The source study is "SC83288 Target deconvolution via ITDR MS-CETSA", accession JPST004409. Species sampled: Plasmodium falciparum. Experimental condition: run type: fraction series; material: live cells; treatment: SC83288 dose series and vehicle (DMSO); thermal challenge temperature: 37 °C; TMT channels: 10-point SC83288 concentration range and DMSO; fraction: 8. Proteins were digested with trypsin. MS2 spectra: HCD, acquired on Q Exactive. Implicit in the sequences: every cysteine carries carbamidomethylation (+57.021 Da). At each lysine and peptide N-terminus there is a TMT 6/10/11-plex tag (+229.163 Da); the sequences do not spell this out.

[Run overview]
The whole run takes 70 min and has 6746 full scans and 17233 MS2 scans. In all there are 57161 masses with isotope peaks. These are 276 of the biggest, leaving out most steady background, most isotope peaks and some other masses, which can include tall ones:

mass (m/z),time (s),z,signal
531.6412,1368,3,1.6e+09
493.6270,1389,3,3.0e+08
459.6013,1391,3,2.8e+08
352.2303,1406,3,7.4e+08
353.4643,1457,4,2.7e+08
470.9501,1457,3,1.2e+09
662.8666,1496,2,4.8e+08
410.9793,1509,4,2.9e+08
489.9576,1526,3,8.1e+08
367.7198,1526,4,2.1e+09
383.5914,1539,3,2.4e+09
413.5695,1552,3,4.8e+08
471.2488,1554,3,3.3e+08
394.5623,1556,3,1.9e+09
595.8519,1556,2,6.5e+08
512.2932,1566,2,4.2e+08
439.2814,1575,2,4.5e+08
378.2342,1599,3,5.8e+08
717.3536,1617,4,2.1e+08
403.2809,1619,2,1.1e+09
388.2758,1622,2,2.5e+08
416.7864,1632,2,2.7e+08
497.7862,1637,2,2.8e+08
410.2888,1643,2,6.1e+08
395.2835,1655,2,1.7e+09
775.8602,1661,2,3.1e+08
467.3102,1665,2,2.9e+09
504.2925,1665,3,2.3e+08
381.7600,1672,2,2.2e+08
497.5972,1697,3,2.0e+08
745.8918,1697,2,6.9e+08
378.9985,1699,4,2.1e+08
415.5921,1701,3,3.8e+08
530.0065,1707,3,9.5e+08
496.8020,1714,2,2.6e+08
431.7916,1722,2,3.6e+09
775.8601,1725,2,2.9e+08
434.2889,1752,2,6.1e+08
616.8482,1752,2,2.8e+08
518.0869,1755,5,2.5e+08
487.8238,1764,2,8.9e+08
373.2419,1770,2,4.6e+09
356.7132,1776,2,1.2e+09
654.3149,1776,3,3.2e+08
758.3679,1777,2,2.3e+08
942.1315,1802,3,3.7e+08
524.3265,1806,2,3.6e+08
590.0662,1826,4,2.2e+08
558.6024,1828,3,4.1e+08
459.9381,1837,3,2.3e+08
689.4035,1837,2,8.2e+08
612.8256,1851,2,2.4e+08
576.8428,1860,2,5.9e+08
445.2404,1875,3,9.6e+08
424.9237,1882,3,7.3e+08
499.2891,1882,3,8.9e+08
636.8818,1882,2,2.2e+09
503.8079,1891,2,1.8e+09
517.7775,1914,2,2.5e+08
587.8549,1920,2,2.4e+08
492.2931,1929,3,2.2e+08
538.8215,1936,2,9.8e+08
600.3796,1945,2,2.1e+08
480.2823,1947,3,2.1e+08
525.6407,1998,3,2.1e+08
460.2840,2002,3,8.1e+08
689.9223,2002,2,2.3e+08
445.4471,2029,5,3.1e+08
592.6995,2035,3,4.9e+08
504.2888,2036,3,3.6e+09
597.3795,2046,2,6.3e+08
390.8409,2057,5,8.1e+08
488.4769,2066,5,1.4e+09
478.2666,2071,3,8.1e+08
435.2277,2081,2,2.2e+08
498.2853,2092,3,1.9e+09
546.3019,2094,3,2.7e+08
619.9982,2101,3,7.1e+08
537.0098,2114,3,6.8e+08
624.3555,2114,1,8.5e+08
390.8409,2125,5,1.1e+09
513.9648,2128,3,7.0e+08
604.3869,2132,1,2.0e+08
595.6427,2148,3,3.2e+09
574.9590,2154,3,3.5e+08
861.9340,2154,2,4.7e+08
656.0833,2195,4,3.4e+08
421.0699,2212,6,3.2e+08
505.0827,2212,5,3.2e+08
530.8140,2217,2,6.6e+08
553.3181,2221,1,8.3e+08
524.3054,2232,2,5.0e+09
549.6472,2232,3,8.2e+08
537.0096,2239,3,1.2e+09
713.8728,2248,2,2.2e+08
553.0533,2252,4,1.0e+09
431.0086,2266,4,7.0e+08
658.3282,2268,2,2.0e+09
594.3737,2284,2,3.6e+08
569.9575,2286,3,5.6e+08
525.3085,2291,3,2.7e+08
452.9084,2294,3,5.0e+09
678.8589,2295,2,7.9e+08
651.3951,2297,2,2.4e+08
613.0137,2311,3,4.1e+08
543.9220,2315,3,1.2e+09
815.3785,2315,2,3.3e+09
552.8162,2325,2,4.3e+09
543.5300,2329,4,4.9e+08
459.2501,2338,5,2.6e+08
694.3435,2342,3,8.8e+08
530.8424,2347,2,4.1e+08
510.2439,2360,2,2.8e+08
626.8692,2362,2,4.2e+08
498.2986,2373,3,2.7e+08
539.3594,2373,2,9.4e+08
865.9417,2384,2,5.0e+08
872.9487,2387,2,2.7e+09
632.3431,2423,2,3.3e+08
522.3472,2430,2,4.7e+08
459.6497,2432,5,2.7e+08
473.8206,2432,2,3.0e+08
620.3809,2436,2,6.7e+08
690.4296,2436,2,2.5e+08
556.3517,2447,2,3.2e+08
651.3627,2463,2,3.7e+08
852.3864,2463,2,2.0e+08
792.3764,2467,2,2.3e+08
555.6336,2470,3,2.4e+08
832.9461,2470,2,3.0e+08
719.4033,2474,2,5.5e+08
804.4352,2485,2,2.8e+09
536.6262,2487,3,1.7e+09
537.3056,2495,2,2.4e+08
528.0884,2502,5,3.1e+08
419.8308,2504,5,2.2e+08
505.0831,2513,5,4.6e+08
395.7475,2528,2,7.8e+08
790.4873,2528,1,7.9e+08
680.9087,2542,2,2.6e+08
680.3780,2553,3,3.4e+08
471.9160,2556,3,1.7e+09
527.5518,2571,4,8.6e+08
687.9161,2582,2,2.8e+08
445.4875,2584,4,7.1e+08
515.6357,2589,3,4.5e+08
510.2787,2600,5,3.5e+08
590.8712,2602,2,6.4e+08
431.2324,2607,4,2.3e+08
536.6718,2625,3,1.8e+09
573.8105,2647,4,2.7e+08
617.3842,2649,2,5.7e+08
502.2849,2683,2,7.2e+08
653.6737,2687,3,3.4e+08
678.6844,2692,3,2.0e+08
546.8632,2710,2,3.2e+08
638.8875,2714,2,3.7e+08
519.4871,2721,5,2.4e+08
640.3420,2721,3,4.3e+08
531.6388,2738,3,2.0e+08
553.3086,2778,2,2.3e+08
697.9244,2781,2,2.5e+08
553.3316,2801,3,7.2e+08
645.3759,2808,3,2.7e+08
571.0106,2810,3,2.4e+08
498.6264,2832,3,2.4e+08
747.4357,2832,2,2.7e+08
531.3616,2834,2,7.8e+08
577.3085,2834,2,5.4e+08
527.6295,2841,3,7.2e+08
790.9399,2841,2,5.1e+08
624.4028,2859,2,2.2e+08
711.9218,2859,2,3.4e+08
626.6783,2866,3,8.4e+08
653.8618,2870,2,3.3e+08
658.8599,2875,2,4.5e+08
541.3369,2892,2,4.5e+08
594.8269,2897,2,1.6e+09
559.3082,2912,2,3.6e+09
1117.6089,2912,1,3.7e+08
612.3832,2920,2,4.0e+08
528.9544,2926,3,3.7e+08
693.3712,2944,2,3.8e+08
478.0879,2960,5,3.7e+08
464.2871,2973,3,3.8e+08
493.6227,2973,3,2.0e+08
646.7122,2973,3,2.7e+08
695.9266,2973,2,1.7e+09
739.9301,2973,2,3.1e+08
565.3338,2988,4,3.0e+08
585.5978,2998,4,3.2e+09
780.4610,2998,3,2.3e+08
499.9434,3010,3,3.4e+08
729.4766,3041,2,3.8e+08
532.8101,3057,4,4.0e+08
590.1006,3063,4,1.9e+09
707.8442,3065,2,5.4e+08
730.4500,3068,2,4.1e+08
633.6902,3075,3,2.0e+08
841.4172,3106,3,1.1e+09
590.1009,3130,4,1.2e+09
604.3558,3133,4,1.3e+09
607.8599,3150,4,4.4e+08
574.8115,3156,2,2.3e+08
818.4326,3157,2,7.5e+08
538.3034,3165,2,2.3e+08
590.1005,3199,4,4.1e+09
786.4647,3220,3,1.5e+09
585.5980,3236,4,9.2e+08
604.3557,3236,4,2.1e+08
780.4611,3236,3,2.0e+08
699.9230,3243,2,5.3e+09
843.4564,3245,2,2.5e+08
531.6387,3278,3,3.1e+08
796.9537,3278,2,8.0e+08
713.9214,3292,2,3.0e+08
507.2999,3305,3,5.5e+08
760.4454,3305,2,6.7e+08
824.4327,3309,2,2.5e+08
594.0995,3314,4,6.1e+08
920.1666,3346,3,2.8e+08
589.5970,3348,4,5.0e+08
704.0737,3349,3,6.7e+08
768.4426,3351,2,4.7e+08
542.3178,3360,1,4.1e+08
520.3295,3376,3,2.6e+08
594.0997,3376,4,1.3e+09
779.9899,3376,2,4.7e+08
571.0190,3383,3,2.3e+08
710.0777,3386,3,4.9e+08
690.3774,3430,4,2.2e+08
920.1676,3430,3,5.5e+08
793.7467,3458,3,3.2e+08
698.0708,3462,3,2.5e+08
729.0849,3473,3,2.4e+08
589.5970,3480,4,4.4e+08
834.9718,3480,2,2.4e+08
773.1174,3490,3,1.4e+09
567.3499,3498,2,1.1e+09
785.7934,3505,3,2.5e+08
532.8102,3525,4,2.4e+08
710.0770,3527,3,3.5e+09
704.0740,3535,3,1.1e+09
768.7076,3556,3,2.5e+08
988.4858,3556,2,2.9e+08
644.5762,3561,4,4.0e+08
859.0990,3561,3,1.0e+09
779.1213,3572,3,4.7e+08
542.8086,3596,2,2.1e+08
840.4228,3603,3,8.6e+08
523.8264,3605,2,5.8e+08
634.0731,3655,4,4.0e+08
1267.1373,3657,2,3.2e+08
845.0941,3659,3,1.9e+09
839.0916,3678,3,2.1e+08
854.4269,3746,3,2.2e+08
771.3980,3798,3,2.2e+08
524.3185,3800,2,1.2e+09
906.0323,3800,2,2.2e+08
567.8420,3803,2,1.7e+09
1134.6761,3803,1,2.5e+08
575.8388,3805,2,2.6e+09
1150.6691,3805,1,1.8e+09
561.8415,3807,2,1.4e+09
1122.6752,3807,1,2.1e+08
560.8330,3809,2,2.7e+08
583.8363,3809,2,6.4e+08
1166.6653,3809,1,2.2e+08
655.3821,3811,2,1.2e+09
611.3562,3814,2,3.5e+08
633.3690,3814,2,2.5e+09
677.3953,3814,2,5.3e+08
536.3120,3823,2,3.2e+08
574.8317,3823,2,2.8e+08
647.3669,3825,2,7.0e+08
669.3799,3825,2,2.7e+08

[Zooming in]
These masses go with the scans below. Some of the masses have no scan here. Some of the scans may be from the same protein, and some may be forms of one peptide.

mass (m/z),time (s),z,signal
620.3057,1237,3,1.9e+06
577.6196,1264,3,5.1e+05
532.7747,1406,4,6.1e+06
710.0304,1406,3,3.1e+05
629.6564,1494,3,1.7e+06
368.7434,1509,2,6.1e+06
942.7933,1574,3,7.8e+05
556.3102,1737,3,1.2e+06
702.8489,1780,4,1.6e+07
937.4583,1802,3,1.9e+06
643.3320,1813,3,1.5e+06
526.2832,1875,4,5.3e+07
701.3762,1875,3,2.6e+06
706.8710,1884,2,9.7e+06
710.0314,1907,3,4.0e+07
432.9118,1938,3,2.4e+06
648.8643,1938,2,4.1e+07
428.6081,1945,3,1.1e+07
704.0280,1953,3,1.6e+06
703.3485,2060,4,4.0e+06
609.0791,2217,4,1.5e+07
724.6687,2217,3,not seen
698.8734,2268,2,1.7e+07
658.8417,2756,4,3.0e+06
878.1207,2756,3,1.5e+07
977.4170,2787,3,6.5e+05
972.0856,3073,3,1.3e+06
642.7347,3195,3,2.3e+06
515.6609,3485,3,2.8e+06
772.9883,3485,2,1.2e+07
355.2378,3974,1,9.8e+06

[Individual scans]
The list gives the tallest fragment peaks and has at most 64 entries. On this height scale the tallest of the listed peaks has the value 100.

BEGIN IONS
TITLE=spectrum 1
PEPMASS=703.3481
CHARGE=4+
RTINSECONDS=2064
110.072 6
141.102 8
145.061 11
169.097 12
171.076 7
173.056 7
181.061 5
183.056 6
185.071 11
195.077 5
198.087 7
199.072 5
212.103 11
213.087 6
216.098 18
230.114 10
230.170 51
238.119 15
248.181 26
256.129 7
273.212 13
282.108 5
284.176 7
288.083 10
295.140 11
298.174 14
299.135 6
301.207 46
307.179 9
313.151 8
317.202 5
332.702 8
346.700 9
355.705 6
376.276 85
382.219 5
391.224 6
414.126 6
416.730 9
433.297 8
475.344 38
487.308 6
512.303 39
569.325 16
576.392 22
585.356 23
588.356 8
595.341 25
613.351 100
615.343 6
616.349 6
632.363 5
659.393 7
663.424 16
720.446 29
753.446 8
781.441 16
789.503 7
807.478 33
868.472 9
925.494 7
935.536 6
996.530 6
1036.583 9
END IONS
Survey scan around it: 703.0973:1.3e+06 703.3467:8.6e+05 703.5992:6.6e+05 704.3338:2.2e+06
Peak assignments:
613.351: b4
376.276: y1
230.170: cleaved tag
301.207: b1
512.303: b3
475.344: y2
807.478: y6
720.446: y5
595.341: b4-H2O
585.356: a4
576.392: y3
216.098: internal NT
663.424: y4
781.441: b6
238.119: internal PAS-H2O
273.212: a1
169.097: internal PA
145.061: internal SG
212.103: internal PN
295.140: internal PNT-H2O
288.083: internal N(deam)GD
230.114: internal QT
1036.583: y8
868.472: b7
141.102: internal PA-CO
313.151: internal PNT
753.446: a6
173.056: internal N(deam)G
256.129: internal PAS
198.087: internal NT-H2O
925.494: b8
935.536: y7
996.530: b9
Candidates, best first: {"APNTPASGAN(deam)GDGSMSQTQSGSTVK isolated at M+1": "very likely, 85%", "another sequence or form": "long shot, 15%"}
From: Protease 1 (P15636, Achromobacter lyticus), a common contaminant

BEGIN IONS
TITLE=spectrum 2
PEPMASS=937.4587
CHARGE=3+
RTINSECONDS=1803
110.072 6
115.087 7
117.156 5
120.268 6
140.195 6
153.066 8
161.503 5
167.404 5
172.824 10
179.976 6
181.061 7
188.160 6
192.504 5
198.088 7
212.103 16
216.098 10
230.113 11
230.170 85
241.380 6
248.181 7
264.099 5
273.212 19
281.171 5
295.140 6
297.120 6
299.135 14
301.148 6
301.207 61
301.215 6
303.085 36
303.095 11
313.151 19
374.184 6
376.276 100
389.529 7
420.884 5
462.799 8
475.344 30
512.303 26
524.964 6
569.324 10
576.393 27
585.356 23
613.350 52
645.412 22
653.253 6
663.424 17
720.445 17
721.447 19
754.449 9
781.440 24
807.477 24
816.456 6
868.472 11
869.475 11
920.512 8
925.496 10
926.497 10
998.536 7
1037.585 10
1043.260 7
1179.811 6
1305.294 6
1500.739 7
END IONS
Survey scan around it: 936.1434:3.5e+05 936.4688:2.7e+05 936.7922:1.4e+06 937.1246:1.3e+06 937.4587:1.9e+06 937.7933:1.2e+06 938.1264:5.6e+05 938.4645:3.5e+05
Peak assignments:
376.276: y1
230.170: cleaved tag
301.207: b1
613.350: b4
475.344: y2
576.393: y3
512.303: b3
781.440: b6
807.477: y6
585.356: a4
645.412: y4-H2O
313.151: internal PNT
273.212: a1
720.445: y5
663.424: y4
212.103: internal PN
230.113: internal QT
869.475: b7 M+1
868.472: b7
926.497: b8 M+1
925.496: b8
216.098: internal NT
198.088: internal NT-H2O
295.140: internal PNT-H2O
Candidates, best first: {"APNTPASGAN(deam)GDGSMSQTQ(deam)SGSTVK": "toss-up, 45%", "APNTPASGAN(deam)GDGSMSQTQSGSTVK isolated at M+1": "long shot, 30%", "APNTPASGAN(deam)GDGSMSQ(deam)TQSGSTVK": "long shot, 10%", "APNTPASGANGDGSMSQTQ(deam)SGSTVK isolated at M+1": "long shot, 5%"}
From: Protease 1 (P15636, Achromobacter lyticus), a common contaminant

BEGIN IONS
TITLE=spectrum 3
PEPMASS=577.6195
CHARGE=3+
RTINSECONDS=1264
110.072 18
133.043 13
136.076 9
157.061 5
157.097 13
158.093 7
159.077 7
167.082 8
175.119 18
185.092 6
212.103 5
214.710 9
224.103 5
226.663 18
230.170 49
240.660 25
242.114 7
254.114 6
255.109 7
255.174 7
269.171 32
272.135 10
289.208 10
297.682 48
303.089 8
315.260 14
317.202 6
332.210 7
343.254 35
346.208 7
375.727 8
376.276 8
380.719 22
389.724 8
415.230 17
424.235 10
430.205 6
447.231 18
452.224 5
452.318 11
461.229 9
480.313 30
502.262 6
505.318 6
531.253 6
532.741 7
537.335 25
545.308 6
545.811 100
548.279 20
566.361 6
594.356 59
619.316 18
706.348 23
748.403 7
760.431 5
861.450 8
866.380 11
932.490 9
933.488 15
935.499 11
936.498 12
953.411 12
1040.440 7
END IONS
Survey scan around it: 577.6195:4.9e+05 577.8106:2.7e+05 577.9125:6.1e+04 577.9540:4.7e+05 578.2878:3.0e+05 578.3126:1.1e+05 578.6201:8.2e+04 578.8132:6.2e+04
Peak assignments:
594.356: b4
230.170: cleaved tag
297.682: b4++
343.254: b1
269.171: b3++
480.313: b2
537.335: b3
240.660: b2++
706.348: y7
380.719: b6-H2O++
548.279: y5
447.231: y4
110.072: immonium H
175.119: y1
619.316: y6
315.260: a1
133.043: immonium C(cam)
157.097: internal PS-CO
953.411: y9
866.380: y8
452.318: a2
272.135: y2-NH3
424.235: b7-H2O++
389.724: b6++
167.082: internal PS-H2O
1040.440: y10
158.093: y1-NH3
242.114: internal GPS
346.208: b5++
159.077: internal SA
566.361: a4
531.253: y5-NH3
185.092: internal PS
430.205: y4-NH3
760.431: b6-H2O
224.103: internal GPS-H2O
212.103: internal GGP
Candidates, best first: {"LHGGPSSCSATGTNR": "near certain, 99%"}
From: Protease 1 (P15636, Achromobacter lyticus), a common contaminant

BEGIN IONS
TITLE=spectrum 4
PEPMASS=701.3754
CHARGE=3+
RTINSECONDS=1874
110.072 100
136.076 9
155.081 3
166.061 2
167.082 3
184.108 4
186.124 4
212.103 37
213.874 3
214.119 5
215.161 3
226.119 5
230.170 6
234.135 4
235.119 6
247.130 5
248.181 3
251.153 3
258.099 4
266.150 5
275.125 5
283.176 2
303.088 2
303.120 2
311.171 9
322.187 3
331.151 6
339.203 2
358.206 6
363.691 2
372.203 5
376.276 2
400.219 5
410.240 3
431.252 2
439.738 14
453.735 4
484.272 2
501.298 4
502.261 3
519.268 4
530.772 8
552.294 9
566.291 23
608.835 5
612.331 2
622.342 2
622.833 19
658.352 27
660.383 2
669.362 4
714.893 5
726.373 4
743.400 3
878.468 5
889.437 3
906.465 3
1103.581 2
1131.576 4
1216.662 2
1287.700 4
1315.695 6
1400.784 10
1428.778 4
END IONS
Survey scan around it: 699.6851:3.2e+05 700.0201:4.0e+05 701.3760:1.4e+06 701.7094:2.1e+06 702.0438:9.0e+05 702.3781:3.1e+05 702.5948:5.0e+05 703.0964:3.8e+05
Peak assignments:
110.072: immonium H
212.103: internal PN
658.352: b10++
566.291: b8++
622.833: b9++
1400.784: a11
311.171: internal PNV
136.076: immonium Y
530.772: b7++
235.119: internal HP
1315.695: b10
230.170: cleaved tag
878.468: a5
226.119: internal PGA
275.125: internal HH
247.130: internal HH-CO
214.119: internal NV
372.203: b4++
400.219: y4
714.893: b11++
453.735: b5++
726.373: b4-NH3
186.124: internal NV-CO
184.108: internal PN-CO
1131.576: b8
501.298: b2
1287.700: a10
1428.778: b11
502.261: b6++
743.400: b4
155.081: internal PG
889.437: b5-NH3
251.153: b2++
906.465: b5
322.187: internal AIH
410.240: internal PGAIA
484.272: b2-NH3
1103.581: a8
339.203: internal PGAI
612.331: b3-NH3
363.691: b4-NH3++
Candidates, best first: {"RDQNYPGAIAIHHPNVA": "near certain, 99%"}
From: Protease 1 (P15636, Achromobacter lyticus), a common contaminant

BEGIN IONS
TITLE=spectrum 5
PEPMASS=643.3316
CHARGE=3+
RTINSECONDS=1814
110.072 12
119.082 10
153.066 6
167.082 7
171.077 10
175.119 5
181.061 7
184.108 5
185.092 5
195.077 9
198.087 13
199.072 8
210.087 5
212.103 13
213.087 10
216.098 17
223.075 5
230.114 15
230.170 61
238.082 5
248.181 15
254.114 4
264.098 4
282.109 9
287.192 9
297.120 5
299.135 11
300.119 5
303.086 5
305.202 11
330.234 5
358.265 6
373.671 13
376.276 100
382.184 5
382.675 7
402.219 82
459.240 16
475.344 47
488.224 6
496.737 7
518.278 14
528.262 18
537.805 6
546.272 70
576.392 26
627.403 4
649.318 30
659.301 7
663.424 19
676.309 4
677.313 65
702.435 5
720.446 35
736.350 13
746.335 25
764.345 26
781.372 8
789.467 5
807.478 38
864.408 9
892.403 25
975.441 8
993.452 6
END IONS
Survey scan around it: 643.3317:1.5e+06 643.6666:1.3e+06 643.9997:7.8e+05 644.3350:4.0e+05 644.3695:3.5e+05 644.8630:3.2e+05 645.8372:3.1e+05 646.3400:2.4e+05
Peak assignments:
376.276: y1
402.219: b2
546.272: b4
677.313: b5
230.170: cleaved tag
475.344: y2
807.478: y6
720.446: y5
649.318: a5
764.345: b6
576.392: y3
746.335: b6-H2O
892.403: b7
663.424: y4
528.262: b4-H2O
216.098: internal SQ
459.240: b3
230.114: internal QT
518.278: a4
736.350: a6
212.103: internal QT-H2O
198.087: internal SQ-H2O
287.192: b1
864.408: a7
975.441: b8-H2O
659.301: b5-H2O
358.265: y1-H2O
993.452: b8
702.435: y5-H2O
789.467: y6-H2O
Candidates, best first: {"GDGSMSQTQSGSTVK": "near certain, 99%"}
From: Protease 1 (P15636, Achromobacter lyticus), a common contaminant

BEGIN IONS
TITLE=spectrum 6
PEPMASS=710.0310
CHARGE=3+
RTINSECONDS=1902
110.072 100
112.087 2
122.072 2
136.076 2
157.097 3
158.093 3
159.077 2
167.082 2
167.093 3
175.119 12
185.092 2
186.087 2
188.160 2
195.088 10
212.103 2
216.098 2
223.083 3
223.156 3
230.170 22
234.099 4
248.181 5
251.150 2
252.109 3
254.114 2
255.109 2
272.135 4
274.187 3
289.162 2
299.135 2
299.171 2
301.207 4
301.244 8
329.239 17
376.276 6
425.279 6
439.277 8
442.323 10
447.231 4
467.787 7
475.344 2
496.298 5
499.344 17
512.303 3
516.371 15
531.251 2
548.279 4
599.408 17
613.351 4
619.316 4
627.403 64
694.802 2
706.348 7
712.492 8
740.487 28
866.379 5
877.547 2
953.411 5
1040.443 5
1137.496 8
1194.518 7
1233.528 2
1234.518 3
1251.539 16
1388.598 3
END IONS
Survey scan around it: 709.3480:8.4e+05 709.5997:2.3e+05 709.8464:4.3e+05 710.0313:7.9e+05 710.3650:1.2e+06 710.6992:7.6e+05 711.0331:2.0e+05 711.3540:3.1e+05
Against scan 3, the neutral mass is about 397.23 Da heavier. Shared peaks include scan 3's y1, y4, y5, y6, y7, y8, y9 and y10. Moved by the same mass, divided by the ion's charge: scan 3's b1 to 740.487 (b5 here), b2 to 877.547 (b6 here), b2++ to 439.277 (b6++ here), b3++ to 467.787 (b7++ here), b4++ to 496.298 (b8++ here).
Peak assignments:
110.072: immonium H
627.403: b4
740.487: b5
230.170: cleaved tag
599.408: a4
329.239: b1
499.344: b3
1251.539: y13
175.119: y1
442.323: b2
195.088: internal HG
712.492: a5
439.277: b6++
301.244: a1
1137.496: y11
1194.518: y12
467.787: b7++
706.348: y7
496.298: b8++
953.411: y9
866.379: y8
1040.443: y10
447.231: y4
548.279: y5
272.135: y2-NH3
619.316: y6
167.093: internal HG-CO
252.109: internal HGG
158.093: y1-NH3
1234.518: y13-NH3
223.156: internal LH-CO
157.097: internal PS-CO
1388.598: y14
112.087: immonium R-NH3
299.171: internal LGQ
1233.528: y13-H2O
877.547: b6
251.150: internal LH
212.103: internal GGP
531.251: y5-NH3
186.087: internal GQ
167.082: internal PS-H2O
694.802: y14++
216.098: internal TN
159.077: internal SA
185.092: internal PS
289.162: y2
299.135: internal GGPS
Candidates, best first: {"VLGQLHGGPSSCSATGTNR": "near certain, 99%"}
From: Protease 1 (P15636, Achromobacter lyticus), a common contaminant

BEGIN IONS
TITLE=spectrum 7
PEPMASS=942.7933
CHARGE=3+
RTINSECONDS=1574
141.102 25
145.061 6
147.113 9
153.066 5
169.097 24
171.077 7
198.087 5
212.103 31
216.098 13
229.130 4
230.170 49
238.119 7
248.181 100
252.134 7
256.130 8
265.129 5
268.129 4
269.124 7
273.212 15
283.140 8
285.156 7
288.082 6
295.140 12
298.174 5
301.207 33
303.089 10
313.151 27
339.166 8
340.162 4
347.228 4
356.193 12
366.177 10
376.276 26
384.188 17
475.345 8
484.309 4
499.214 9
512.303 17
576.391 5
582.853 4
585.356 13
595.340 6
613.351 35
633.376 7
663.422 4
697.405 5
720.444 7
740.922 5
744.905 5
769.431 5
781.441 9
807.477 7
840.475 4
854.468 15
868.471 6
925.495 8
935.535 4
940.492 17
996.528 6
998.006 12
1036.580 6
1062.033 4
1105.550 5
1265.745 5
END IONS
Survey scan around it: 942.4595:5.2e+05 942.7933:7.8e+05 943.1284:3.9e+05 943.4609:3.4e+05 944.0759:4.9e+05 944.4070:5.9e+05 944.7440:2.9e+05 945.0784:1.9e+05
Peak assignments:
230.170: cleaved tag
613.351: b4
301.207: b1
313.151: internal PNT
376.276: y1
384.188: internal NTPA
512.303: b3
273.212: a1
216.098: internal ASG
585.356: a4
295.140: internal PNT-H2O
781.441: b6
499.214: internal PASGAN(deam)
475.345: y2
925.495: b8
256.130: internal PAS
238.119: internal PAS-H2O
807.477: y6
720.444: y5
288.082: internal N(deam)GD
595.340: b4-H2O
868.471: b7
996.528: b9
1036.580: y8
198.087: internal ASG-H2O
576.391: y3
663.422: y4
935.535: y7
840.475: a7
484.309: a3
Candidates, best first: {"APNTPASGAN(deam)GDGSM(ox)SQTQSGSTVK isolated at M+1": "very likely, 85%", "another sequence or form": "long shot, 15%"}
From: Protease 1 (P15636, Achromobacter lyticus), a common contaminant

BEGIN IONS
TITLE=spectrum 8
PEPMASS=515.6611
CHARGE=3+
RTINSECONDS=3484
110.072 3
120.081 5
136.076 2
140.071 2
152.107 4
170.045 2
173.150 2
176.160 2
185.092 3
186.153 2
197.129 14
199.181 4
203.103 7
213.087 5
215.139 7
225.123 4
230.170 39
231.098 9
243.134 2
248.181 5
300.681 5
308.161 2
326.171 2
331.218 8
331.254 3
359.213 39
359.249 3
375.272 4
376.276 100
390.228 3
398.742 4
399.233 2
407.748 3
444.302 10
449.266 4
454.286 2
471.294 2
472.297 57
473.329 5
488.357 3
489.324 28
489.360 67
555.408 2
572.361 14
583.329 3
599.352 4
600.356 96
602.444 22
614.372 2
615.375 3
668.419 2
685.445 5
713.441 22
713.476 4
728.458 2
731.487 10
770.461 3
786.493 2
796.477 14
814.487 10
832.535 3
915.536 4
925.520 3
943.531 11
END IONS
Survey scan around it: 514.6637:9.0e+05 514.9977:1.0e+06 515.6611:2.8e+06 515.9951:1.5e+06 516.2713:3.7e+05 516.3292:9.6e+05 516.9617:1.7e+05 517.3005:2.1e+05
Peak assignments:
376.276: y1
600.356: b3
489.360: y2
472.297: b2
230.170: cleaved tag
359.213: b1
713.441: b4
602.444: y3
197.129: internal LT-H2O
796.477: b5-H2O
572.361: a3
943.531: b6
731.487: y4
814.487: b5
444.302: a2
231.098: internal TE
331.218: a1
215.139: internal LT
203.103: internal TE-CO
685.445: a4
213.087: internal TE-H2O
713.476: y4-H2O
225.123: internal EL-H2O
915.536: a6
925.520: b6-H2O
583.329: b3-NH3
359.249: y1-NH3
832.535: y5
243.134: internal EL
786.493: a5
454.286: b2-H2O
Candidates, best first: {"ELQLTELLK": "near certain, 99%"}
From: Uncharacterized J domain-containing protein PF3D7_1401100 (PF14_0013, Q8IM77)

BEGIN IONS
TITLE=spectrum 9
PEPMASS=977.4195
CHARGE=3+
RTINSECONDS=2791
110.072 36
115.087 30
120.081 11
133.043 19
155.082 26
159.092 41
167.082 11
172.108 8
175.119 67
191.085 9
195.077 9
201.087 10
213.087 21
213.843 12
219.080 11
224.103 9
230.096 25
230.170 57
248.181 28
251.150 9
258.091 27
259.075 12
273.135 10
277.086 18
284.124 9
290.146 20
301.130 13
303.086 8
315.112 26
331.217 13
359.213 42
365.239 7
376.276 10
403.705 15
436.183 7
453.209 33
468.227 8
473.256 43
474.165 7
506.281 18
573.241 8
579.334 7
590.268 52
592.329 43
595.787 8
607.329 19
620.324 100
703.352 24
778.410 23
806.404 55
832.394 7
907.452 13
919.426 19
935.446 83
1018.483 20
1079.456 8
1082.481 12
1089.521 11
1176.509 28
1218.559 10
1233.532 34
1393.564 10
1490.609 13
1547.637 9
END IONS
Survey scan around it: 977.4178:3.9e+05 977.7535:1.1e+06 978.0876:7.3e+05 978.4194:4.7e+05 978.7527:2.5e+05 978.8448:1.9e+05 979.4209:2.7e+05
Peak assignments:
620.324: b3
935.446: b5
175.119: y1
230.170: cleaved tag
806.404: b4
590.268: y4
473.256: b2
592.329: a3
359.213: b1
159.092: immonium W
110.072: immonium H
1233.532: y10
453.209: y3
1176.509: y9
258.091: internal PC
155.082: internal GP
315.112: internal GPC
230.096: internal PC-CO
703.352: y5
778.410: a4
1018.483: b6-CH4SO
290.146: y2
133.043: immonium C(cam)
919.426: y7
277.086: internal EM(ox)
1490.609: y12
907.452: a5
331.217: a1
301.130: internal HY
259.075: internal EM(ox)-H2O
1082.481: b6
120.081: immonium F
1089.521: b7-CH4SO
219.080: internal M(ox)A
1393.564: y11
273.135: internal HY-CO
201.087: internal AE
1218.559: b8-CH4SO
191.085: internal M(ox)A-CO
251.150: internal IH
1547.637: y13
1079.456: y8
573.241: y4-NH3
832.394: y6
474.165: internal PCSE
436.183: y3-NH3
Candidates, best first: {"ENFWEM(ox)AETGPCGPCSEIHYDR": "near certain, 99%"}
From: Alanine--tRNA ligase (PF3D7_1367700, Q8ID31)

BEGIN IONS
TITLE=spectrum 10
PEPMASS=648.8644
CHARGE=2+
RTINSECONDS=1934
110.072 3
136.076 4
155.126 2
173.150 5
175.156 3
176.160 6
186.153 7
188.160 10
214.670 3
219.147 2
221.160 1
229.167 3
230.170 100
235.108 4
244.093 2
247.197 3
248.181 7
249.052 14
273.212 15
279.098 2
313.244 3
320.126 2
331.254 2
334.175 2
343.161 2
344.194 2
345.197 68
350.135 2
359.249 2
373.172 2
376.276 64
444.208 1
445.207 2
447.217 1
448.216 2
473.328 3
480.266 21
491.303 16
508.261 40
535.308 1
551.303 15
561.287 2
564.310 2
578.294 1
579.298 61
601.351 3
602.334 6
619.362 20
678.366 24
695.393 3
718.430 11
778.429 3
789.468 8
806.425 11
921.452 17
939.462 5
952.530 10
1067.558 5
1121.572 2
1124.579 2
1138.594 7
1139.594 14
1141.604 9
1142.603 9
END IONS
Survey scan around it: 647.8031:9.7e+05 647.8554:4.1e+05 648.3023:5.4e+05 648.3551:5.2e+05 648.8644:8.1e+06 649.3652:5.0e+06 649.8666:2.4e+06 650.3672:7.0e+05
Peak assignments:
230.170: cleaved tag
345.197: b1
376.276: y1
579.298: b3
508.261: b2
678.366: b4
480.266: a2
619.362: y3
921.452: b6
491.303: y2
551.303: a3
806.425: b5
718.430: y4
952.530: y6
789.468: y5
602.334: y3-NH3
136.076: immonium Y
235.108: internal YA
778.429: a5
601.351: y3-H2O
359.249: y1-NH3
561.287: b3-H2O
334.175: internal YAV
343.161: internal VQD
244.093: internal QD
Candidates, best first: {"DYAVQDK": "near certain, 99%"}
From: Alanine--tRNA ligase (PF3D7_1367700, Q8ID31)

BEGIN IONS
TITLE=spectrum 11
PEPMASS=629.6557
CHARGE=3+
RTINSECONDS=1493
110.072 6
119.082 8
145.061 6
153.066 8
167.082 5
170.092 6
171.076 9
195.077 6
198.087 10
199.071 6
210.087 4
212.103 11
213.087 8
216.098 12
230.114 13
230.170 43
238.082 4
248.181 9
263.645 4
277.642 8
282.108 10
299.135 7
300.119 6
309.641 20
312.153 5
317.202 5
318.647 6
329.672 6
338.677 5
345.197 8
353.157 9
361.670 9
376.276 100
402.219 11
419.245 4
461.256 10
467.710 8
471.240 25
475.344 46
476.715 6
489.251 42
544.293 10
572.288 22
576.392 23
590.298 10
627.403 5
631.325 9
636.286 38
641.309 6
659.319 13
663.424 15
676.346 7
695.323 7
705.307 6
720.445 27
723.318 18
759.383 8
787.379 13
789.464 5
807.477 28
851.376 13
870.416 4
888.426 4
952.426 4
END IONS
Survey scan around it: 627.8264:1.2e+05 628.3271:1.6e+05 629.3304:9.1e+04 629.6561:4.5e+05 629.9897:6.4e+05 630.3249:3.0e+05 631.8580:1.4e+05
Relative to scan 5, the neutral mass is about 41.03 Da lighter. The peaks in common include that scan's y1, y2, y3, y4, y5 and y6. Moved by the same mass: scan 5's b5 to 636.286 (b4 here), b6 to 723.318 (b5 here), b7 to 851.376 (b6 here), b8 to 952.426 (b7 here).
Peak assignments:
376.276: y1
475.344: y2
230.170: cleaved tag
489.251: b3
636.286: b4
807.477: y6
720.445: y5
471.240: b3-H2O
576.392: y3
572.288: b4-CH4SO
723.318: b5
663.424: y4
230.114: internal QT
787.379: b6-CH4SO
851.376: b6
659.319: b5-CH4SO
216.098: internal SQ
212.103: internal QT-H2O
402.219: b2
461.256: a3
198.087: internal SQ-H2O
345.197: b1
695.323: a5
145.061: internal GS
705.307: b5-H2O
317.202: a1
789.464: y6-H2O
888.426: b7-CH4SO
952.426: b7
Candidates, best first: {"DGSM(ox)SQTQSGSTVK": "near certain, 99%"}
From: Protease 1 (P15636, Achromobacter lyticus), a common contaminant

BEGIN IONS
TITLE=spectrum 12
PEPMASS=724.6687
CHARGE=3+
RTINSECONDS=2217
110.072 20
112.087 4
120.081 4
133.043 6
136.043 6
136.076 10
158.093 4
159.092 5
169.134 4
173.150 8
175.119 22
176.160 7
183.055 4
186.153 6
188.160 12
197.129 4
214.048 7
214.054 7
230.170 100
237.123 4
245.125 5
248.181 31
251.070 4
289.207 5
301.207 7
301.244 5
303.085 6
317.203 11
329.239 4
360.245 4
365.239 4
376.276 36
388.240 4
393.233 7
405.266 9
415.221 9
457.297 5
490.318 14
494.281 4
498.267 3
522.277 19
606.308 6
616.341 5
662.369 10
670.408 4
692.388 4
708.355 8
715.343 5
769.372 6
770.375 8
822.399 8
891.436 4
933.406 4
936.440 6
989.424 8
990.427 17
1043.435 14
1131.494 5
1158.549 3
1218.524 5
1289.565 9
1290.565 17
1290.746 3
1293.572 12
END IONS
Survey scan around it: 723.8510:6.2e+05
Peak assignments:
230.170: cleaved tag
376.276: y1
522.277: b2
490.318: y2
136.076: immonium Y
662.369: y4
822.399: b4
708.355: b3
393.233: b1
936.440: b5
133.043: immonium C(cam)
159.092: immonium W
891.436: y6
494.281: a2
365.239: a1
Candidates, best first: {"YEWNNNCANDGDNK": "near certain, 99%"}
From: Alanine--tRNA ligase (PF3D7_1367700, Q8ID31)

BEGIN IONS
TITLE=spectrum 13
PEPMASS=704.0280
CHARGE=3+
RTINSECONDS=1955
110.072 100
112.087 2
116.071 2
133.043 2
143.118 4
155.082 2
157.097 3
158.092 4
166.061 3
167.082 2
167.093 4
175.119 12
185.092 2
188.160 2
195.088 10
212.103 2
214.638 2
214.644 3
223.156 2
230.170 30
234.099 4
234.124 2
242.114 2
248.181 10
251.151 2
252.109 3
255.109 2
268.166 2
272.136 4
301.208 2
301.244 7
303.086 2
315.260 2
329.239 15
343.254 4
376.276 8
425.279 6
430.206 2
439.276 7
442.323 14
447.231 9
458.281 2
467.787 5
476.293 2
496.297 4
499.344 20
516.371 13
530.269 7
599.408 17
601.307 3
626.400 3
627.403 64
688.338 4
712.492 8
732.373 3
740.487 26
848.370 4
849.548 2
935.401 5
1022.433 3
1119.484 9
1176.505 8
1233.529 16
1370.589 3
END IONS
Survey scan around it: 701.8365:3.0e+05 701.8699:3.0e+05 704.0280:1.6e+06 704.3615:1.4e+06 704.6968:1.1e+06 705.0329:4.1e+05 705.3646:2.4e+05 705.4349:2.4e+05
Relative to scan 6, the neutral mass is about 18.01 Da lighter. The peaks in common include scan 6's b3, b4, b5, b6++, b7++, b8++, y1 and y4. Shifted by that mass: that scan's y5 to 530.269, y6 to 601.307, y7 to 688.338, y8 to 848.370, y9 to 935.401.
Peak assignments:
110.072: immonium H
627.403: b4
230.170: cleaved tag
740.487: b5
499.344: b3
599.408: a4
1233.529: y13
329.239: b1
442.323: b2
175.119: y1
195.088: internal HG
1119.484: y11
447.231: y4
1176.505: y12
712.492: a5
530.269: y5
301.244: a1
439.276: b6++
935.401: y9
467.787: b7++
272.136: y2-NH3
496.297: b8++
167.093: internal HG-CO
848.370: y8
688.338: y7
158.092: y1-NH3
1022.433: y10
1370.589: y14
157.097: internal PS-CO
252.109: internal HGG
601.307: y6
223.156: internal LH-CO
251.151: internal LH
155.082: internal GP
185.092: internal PS
112.087: immonium R-NH3
430.206: y4-NH3
212.103: internal GGP
242.114: internal GPS
167.082: internal PS-H2O
133.043: immonium C(cam)
Candidates, best first: {"VLGQLHGGPSSCSAT(-h2o)GTNR": "very likely, 90%"}
From: Protease 1 (P15636, Achromobacter lyticus), a common contaminant

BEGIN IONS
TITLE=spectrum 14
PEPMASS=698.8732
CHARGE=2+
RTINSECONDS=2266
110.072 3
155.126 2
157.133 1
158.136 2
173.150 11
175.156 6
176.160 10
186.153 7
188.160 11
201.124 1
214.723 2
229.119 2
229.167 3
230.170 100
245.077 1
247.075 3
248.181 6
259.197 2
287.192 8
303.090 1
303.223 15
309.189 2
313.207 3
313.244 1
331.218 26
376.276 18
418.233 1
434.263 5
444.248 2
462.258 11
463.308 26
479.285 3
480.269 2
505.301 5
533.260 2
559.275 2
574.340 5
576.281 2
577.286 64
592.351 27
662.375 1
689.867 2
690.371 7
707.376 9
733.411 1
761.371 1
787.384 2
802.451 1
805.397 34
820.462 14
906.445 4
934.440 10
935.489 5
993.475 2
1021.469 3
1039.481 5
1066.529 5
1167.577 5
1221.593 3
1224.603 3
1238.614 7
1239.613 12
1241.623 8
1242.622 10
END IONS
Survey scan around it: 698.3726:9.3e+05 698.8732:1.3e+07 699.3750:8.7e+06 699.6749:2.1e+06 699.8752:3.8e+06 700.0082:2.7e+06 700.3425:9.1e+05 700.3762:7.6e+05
Peak assignments:
230.170: cleaved tag
577.286: b3
805.397: b5
592.351: y3
463.308: y2
331.218: b1
376.276: y1
303.223: a1
820.462: y5
462.258: b2
934.440: b6
707.376: y4
690.371: b4
434.263: a2
574.340: y3-H2O
1066.529: y7
935.489: y6
906.445: a6
247.075: internal MD
1021.469: b7
689.867: precursor-H2O++
993.475: a7
444.248: b2-H2O
787.384: b5-H2O
559.275: b3-H2O
229.119: internal DL
802.451: y5-H2O
201.124: internal DL-CO
245.077: internal DE
662.375: a4
Candidates, best first: {"TMDLDESK": "near certain, 99%"}
From: Alanine--tRNA ligase (PF3D7_1367700, Q8ID31)

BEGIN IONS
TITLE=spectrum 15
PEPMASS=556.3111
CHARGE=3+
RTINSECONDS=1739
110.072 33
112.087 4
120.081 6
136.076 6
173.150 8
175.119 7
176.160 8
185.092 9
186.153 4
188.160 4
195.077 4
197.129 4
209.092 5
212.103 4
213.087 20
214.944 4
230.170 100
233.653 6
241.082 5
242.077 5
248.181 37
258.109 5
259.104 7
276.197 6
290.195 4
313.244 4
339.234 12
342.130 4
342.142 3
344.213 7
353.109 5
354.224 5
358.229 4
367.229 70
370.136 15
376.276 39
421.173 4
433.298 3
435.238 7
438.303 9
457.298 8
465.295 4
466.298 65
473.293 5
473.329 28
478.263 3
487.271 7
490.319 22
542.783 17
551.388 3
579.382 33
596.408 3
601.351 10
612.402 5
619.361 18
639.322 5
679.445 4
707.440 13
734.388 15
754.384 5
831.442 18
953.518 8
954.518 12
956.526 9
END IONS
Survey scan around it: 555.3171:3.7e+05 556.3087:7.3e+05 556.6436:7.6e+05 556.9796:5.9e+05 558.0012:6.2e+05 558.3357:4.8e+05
Peak assignments:
230.170: cleaved tag
367.229: b1
466.298: b2
376.276: y1
579.382: b3
110.072: immonium H
490.319: y2
213.087: internal PN(deam)
619.361: y3
831.442: y5
734.388: y4
707.440: b4
339.234: a1
601.351: y3-H2O
438.303: a2
185.092: internal PN(deam)-CO
233.653: b2++
354.224: b4++
258.109: internal QE
473.293: y2-NH3
290.195: b3++
679.445: a4
342.130: internal EPN(deam)
551.388: a3
Candidates, best first: {"HVLQEPN(deam)ENK": "very likely, 90%"}
From: Alanine--tRNA ligase (PF3D7_1367700, Q8ID31)

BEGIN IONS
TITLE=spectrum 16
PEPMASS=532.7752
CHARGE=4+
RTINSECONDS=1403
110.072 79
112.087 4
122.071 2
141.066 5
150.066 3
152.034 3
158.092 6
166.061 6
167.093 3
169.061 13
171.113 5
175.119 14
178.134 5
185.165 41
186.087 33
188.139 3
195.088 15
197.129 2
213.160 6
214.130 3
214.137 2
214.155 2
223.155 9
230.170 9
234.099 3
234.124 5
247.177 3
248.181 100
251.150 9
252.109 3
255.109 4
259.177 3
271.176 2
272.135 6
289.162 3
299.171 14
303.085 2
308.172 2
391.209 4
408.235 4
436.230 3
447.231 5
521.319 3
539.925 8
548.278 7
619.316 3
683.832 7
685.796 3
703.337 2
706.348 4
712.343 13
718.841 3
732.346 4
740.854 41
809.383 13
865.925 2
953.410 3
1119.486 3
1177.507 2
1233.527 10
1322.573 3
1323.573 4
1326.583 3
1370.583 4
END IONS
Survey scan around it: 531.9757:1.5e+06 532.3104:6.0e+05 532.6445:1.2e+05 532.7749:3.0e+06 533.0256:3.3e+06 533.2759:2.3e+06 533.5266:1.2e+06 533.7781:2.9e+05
The same neutral mass as scan 6, in a different charge state, but 8 min earlier. Recurring here: that scan's y1, y2, y4, y5, y6, y7 and y9.
Peak assignments:
110.072: immonium H
299.171: internal LGQ
175.119: y1
1233.527: y13-H2O
230.170: cleaved tag
548.278: y5
272.135: y2-NH3
158.092: y1-NH3
447.231: y4
1370.583: y14-H2O
706.348: y7
112.087: immonium R-NH3
1119.486: y11-H2O
252.109: internal HGG
289.162: y2
619.316: y6
953.410: y9
436.230: internal GQLH
685.796: y14-H2O++
308.172: internal LHG
Candidates, best first: {"VLGQLHGGPSSCSATGTNR": "very likely, 90%"}
From: Protease 1 (P15636, Achromobacter lyticus), a common contaminant

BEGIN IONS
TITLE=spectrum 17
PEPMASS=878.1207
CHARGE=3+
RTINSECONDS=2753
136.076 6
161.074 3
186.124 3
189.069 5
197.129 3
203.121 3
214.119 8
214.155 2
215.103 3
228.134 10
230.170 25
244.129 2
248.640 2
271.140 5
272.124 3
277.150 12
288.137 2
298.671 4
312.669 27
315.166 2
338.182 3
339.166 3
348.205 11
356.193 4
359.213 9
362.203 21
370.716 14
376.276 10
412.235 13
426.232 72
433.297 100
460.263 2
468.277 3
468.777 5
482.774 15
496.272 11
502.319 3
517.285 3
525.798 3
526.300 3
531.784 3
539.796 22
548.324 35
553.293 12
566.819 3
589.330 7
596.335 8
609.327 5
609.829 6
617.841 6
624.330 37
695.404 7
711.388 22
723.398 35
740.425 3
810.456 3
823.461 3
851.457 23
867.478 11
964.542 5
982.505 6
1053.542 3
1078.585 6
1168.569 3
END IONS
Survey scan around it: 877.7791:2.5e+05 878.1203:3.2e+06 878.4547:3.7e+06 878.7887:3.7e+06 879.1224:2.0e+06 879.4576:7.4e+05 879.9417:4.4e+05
Peak assignments:
433.297: y2
426.232: b6++
624.330: b4
723.398: b5
548.324: y3
312.669: b4++
230.170: cleaved tag
851.457: b6
711.388: y4
539.796: b8++
362.203: b5++
482.774: b7++
277.150: b3++
553.293: b3
496.272: b2
867.478: y6
376.276: y1
228.134: internal VQ
359.213: b1
214.119: internal NV
596.335: a4
695.404: a5
589.330: b9++
617.841: b10++
1078.585: b8
136.076: immonium Y
982.505: y7
609.829: b10-NH3++ M+1
964.542: b7
271.140: internal NVG
609.327: b10-NH3++
189.069: internal GM
356.193: internal QIN
186.124: internal NV-CO
1053.542: y8
215.103: internal VD
272.124: internal N(deam)GV
823.461: a6
810.456: y5
468.277: a2
161.074: internal GM-CO
1168.569: y9
248.640: b2++
288.137: internal VGM
Candidates, best first: {"EHGAVQINVGMVDAN(deam)GVYN(deam)GK": "near certain, 99%"}
From: 40S ribosomal protein S21 (PF3D7_1144000, Q8IHS5)

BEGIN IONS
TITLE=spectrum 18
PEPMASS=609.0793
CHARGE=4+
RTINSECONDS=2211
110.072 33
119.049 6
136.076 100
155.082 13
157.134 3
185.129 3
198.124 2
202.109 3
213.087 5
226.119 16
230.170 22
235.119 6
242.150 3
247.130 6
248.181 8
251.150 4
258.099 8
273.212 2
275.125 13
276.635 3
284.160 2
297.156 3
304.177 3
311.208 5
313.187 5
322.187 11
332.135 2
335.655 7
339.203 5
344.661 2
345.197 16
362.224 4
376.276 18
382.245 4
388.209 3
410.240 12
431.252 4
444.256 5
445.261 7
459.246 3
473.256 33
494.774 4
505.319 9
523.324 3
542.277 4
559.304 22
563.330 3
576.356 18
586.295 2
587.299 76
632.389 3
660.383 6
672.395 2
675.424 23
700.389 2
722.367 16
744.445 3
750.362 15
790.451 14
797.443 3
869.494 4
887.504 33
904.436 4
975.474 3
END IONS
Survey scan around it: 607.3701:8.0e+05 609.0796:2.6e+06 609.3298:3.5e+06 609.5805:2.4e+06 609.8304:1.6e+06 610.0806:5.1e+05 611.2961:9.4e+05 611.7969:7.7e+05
Peak assignments:
136.076: immonium Y
587.299: b3
110.072: immonium H
887.504: y6
473.256: b2
675.424: y4
230.170: cleaved tag
559.304: a3
576.356: y3
376.276: y1
345.197: b1
722.367: a4
226.119: internal PGA
750.362: b4
790.451: y5
275.125: internal HH
155.082: internal PG
410.240: internal PGAIA
322.187: internal AIH
505.319: y2
445.261: a2
235.119: internal HP
247.130: internal HH-CO
213.087: internal PN(deam)
339.203: internal PGAI
444.256: y6++
313.187: internal GAIA
869.494: y6-H2O
904.436: b6
251.150: internal IH
523.324: internal PGAIAI
459.246: internal AIHH
388.209: internal IHH
157.134: internal AI-CO
242.150: internal GAI
975.474: b7
185.129: internal AI
Candidates, best first: {"DQNYPGAIAIHHPN(deam)VAEK": "near certain, 99%"}
From: Protease 1 (P15636, Achromobacter lyticus), a common contaminant

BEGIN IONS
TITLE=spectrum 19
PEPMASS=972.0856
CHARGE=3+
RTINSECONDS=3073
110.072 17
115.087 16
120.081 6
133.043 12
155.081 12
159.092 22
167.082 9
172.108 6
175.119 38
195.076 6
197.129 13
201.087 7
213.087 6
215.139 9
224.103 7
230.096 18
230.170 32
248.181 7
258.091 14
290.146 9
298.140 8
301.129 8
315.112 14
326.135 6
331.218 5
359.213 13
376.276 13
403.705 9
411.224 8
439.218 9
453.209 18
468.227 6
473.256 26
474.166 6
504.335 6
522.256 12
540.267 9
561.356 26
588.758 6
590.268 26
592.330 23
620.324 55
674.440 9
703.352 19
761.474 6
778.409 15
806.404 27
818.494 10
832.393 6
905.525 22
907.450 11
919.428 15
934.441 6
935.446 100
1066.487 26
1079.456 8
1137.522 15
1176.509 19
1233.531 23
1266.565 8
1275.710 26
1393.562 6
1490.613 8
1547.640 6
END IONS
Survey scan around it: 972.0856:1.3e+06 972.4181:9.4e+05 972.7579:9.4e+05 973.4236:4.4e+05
Against scan 9, this peptide measures about 16.00 Da lighter. Recurring here: that scan's y6, y7, y8, y9, y10, y11, y12 and y13. Shifted by that mass: that scan's b6 to 1066.487.
Peak assignments:
935.446: b5
620.324: b3
175.119: y1
230.170: cleaved tag
806.404: b4
473.256: b2
590.268: y4
1066.487: b6
592.330: a3
1233.531: y10
159.092: immonium W
703.352: y5
1176.509: y9
230.096: internal PC-CO
453.209: y3
110.072: immonium H
919.428: y7
1137.522: b7
778.409: a4
315.112: internal GPC
258.091: internal PC
359.213: b1
133.043: immonium C(cam)
155.081: internal GP
907.450: a5
290.146: y2
301.129: internal HY
1079.456: y8
1490.613: y12
1266.565: b8
201.087: internal AE
1393.562: y11
832.393: y6
474.166: internal PCSE
588.758: y9++
120.081: immonium F
1547.640: y13
331.218: a1
Candidates, best first: {"ENFWEMAETGPCGPCSEIHYDR": "near certain, 99%"}
From: Alanine--tRNA ligase (PF3D7_1367700, Q8ID31)

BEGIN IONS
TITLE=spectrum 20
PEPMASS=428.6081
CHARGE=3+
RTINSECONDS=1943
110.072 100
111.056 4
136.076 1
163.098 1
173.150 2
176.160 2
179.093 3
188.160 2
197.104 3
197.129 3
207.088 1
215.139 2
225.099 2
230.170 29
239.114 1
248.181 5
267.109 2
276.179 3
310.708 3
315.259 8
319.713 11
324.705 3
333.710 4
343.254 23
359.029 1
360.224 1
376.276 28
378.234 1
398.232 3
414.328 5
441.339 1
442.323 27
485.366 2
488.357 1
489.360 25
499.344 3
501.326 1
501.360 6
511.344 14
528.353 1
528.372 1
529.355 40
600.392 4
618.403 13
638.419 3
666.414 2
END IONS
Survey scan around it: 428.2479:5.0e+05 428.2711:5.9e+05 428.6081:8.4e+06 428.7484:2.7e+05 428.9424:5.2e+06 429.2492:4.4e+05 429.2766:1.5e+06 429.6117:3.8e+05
Peak assignments:
110.072: immonium H
529.355: b3
230.170: cleaved tag
376.276: y1
442.323: b2
489.360: y2
343.254: b1
511.344: b3-H2O
618.403: y3
315.259: a1
501.360: a3
414.328: a2
600.392: y3-H2O
333.710: b4++
398.232: b5++
197.104: internal SH-CO
324.705: b4-H2O++
638.419: a4
225.099: internal SH
666.414: b4
267.109: internal HE
378.234: y4++
239.114: internal HE-CO
207.088: internal SH-H2O
Candidates, best first: {"LVSHELK": "near certain, 99%"}
From: DNA-binding chaperone, putative (PF3D7_1216900, Q8I5N9)

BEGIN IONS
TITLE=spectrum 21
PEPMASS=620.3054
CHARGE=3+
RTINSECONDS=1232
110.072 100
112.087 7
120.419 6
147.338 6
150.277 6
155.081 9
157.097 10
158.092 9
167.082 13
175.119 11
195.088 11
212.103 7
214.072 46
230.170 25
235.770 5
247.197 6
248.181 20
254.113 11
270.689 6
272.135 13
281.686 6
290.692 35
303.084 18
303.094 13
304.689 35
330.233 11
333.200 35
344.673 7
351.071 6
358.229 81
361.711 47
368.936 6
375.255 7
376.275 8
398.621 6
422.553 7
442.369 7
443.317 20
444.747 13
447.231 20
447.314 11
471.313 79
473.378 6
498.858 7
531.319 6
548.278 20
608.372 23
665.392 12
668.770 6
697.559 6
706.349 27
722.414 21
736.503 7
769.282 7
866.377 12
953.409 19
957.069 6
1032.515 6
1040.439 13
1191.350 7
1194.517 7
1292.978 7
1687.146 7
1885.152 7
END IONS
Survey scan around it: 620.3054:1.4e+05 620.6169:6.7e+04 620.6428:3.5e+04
Against scan 3, the neutral mass is about 128.06 Da heavier. Recurring here: that scan's y1, y4, y5, y7, y8, y9 and y10. Moved by the same mass, divided by the ion's charge: scan 3's b1 to 471.313 (b2 here), b2 to 608.372 (b3 here), b2++ to 304.689 (b3++ here), b3 to 665.392 (b4 here), b3++ to 333.200 (b4++ here).
Peak assignments:
110.072: immonium H
358.229: b1
471.313: b2
361.711: b5++
333.200: b4++
304.689: b3++
706.349: y7
230.170: cleaved tag
608.372: b3
722.414: b5
548.278: y5
443.317: a2
447.231: y4
953.409: y9
1040.439: y10
272.135: y2-NH3
444.747: b7-H2O++
866.377: y8
665.392: b4
195.088: internal HG
175.119: y1
330.233: a1
155.081: internal GP
158.092: y1-NH3
1194.517: y12
212.103: internal GGP
112.087: immonium R-NH3
344.673: y7-H2O++
Candidates, best first: {"QLHGGPSSCSATGTNR": "near certain, 99%"}
From: Protease 1 (P15636, Achromobacter lyticus), a common contaminant

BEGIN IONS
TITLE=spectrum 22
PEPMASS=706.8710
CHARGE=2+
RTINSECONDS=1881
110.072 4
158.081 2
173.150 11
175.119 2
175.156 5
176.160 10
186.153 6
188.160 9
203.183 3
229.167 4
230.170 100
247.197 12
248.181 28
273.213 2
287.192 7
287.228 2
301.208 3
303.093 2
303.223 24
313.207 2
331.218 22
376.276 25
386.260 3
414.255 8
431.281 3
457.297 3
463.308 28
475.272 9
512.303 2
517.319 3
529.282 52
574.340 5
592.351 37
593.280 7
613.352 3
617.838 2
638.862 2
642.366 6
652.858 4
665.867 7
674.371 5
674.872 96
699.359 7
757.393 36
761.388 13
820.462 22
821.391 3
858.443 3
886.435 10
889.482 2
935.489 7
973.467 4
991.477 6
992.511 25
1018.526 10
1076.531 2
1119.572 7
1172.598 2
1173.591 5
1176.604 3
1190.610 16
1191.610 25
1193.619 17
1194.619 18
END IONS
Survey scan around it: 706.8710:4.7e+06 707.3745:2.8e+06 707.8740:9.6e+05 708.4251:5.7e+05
Relative to scan 14, this peptide measures about 16.00 Da heavier. The peaks in common include scan 14's b1, y1, y2, y3, y5 and y6. Moved by the same mass: scan 14's b3 to 593.280, b5 to 821.391.
Peak assignments:
230.170: cleaved tag
674.872: precursor-CH4SO++
529.282: b3-CH4SO
592.351: y3
757.393: b5-CH4SO
463.308: y2
376.276: y1
303.223: a1
820.462: y5
331.218: b1
1018.526: y7-CH4SO
886.435: b6-CH4SO
414.255: b2-CH4SO
593.280: b3
935.489: y6
642.366: b4-CH4SO
574.340: y3-H2O
973.467: b7-CH4SO
821.391: b5
Candidates, best first: {"TM(ox)DLDESK": "near certain, 99%"}
From: Alanine--tRNA ligase (PF3D7_1367700, Q8ID31)

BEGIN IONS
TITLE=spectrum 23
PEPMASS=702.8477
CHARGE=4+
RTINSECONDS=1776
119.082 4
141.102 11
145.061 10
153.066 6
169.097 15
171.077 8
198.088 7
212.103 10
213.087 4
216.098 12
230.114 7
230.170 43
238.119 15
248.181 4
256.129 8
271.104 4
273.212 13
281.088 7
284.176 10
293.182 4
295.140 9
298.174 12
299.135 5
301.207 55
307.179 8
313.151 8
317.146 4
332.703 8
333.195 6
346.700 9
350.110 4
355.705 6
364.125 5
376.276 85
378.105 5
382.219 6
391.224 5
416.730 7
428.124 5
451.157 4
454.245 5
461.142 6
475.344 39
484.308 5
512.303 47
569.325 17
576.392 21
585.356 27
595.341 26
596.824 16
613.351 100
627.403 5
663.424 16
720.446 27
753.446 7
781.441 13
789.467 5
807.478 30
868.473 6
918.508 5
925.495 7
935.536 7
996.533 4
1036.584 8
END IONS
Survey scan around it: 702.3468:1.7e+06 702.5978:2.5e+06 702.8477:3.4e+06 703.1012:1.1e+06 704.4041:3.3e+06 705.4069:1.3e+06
Compared with scan 5, the neutral mass is about 880.39 Da heavier. Recurring here: scan 5's y1, y2, y3, y4, y5 and y6.
Peak assignments:
613.351: b4
376.276: y1
301.207: b1
512.303: b3
230.170: cleaved tag
475.344: y2
807.478: y6
585.356: a4
720.446: y5
595.341: b4-H2O
576.392: y3
663.424: y4
238.119: internal PAS-H2O
169.097: internal PA
273.212: a1
781.441: b6
216.098: internal NT
141.102: internal PA-CO
145.061: internal SG
212.103: internal PN
295.140: internal PNT-H2O
1036.584: y8
256.129: internal PAS
313.151: internal PNT
753.446: a6
230.114: internal QT
198.088: internal NT-H2O
925.495: b8
935.536: y7
868.473: b7
789.467: y6-H2O
484.308: a3
299.135: internal SQT-H2O
918.508: y7-NH3
996.533: b9
317.146: internal SQT
Candidates, best first: {"APNTPASGANGDGSMSQTQSGSTVK": "very likely, 90%"}
From: Protease 1 (P15636, Achromobacter lyticus), a common contaminant

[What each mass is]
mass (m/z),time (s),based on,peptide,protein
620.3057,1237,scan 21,QLHGGPSSCSATGTNR,"Protease 1 (P15636) of Achromobacter lyticus, a contaminant"
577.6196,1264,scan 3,LHGGPSSCSATGTNR,"Protease 1 (P15636) of Achromobacter lyticus, a contaminant"
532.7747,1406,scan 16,VLGQLHGGPSSCSATGTNR,"Protease 1 (P15636) of Achromobacter lyticus, a contaminant"
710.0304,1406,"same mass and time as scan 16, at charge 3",VLGQLHGGPSSCSATGTNR,"Protease 1 (P15636) of Achromobacter lyticus, a contaminant"
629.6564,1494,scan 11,DGSM(ox)SQTQSGSTVK,"Protease 1 (P15636) of Achromobacter lyticus, a contaminant"
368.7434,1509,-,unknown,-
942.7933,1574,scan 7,APNTPASGAN(deam)GDGSM(ox)SQTQSGSTVK isolated at M+1,"Protease 1 (P15636) of Achromobacter lyticus, a contaminant"
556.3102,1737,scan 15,HVLQEPN(deam)ENK,Alanine--tRNA ligase (Q8ID31)
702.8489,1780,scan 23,APNTPASGANGDGSMSQTQSGSTVK,"Protease 1 (P15636) of Achromobacter lyticus, a contaminant"
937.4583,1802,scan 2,APNTPASGAN(deam)GDGSMSQTQ(deam)SGSTVK (modification uncertain),"Protease 1 (P15636) of Achromobacter lyticus, a contaminant"
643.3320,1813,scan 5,GDGSMSQTQSGSTVK,"Protease 1 (P15636) of Achromobacter lyticus, a contaminant"
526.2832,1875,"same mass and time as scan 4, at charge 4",RDQNYPGAIAIHHPNVA,"Protease 1 (P15636) of Achromobacter lyticus, a contaminant"
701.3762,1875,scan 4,RDQNYPGAIAIHHPNVA,"Protease 1 (P15636) of Achromobacter lyticus, a contaminant"
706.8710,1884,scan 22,TM(ox)DLDESK,Alanine--tRNA ligase (Q8ID31)
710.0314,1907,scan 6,VLGQLHGGPSSCSATGTNR,"Protease 1 (P15636) of Achromobacter lyticus, a contaminant"
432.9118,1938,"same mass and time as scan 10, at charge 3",DYAVQDK,Alanine--tRNA ligase (Q8ID31)
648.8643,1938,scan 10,DYAVQDK,Alanine--tRNA ligase (Q8ID31)
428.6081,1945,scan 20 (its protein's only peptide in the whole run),LVSHELK,"DNA-binding chaperone, putative (Q8I5N9) (rests on one peptide)"
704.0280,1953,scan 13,VLGQLHGGPSSCSAT(-h2o)GTNR,"Protease 1 (P15636) of Achromobacter lyticus, a contaminant"
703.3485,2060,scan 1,APNTPASGAN(deam)GDGSMSQTQSGSTVK isolated at M+1,"Protease 1 (P15636) of Achromobacter lyticus, a contaminant"
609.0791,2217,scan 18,DQNYPGAIAIHHPN(deam)VAEK,"Protease 1 (P15636) of Achromobacter lyticus, a contaminant"
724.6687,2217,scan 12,YEWNNNCANDGDNK,Alanine--tRNA ligase (Q8ID31)
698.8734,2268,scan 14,TMDLDESK,Alanine--tRNA ligase (Q8ID31)
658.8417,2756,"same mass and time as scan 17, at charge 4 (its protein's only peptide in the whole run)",EHGAVQINVGMVDAN(deam)GVYN(deam)GK,40S ribosomal protein S21 (Q8IHS5) (rests on one peptide)
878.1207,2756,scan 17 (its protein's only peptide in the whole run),EHGAVQINVGMVDAN(deam)GVYN(deam)GK,40S ribosomal protein S21 (Q8IHS5) (rests on one peptide)
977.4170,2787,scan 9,ENFWEM(ox)AETGPCGPCSEIHYDR,Alanine--tRNA ligase (Q8ID31)
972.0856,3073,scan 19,ENFWEMAETGPCGPCSEIHYDR,Alanine--tRNA ligase (Q8ID31)
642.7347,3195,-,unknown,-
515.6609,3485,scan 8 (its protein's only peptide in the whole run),ELQLTELLK,PF14_0013 (rests on one peptide)
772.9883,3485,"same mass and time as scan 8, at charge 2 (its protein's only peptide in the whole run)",ELQLTELLK,PF14_0013 (rests on one peptide)
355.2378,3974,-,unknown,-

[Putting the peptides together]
- Scans 1, 2, 3, 4, 5, 6, 7, 11, 13, 16, 18, 21 and 23: 8 peptides of Protease 1 (P15636, Achromobacter lyticus), a common contaminant. These scans cover residues 287-311, 342-360 and 410-428 of its 653 residues.
- Scans 9, 10, 12, 14, 15, 19 and 22: 5 peptides of Alanine--tRNA ligase (PF3D7_1367700, Q8ID31). These scans cover residues 557-578, 877-890, 1120-1127, 1226-1235 and 1292-1298 of its 1408 residues.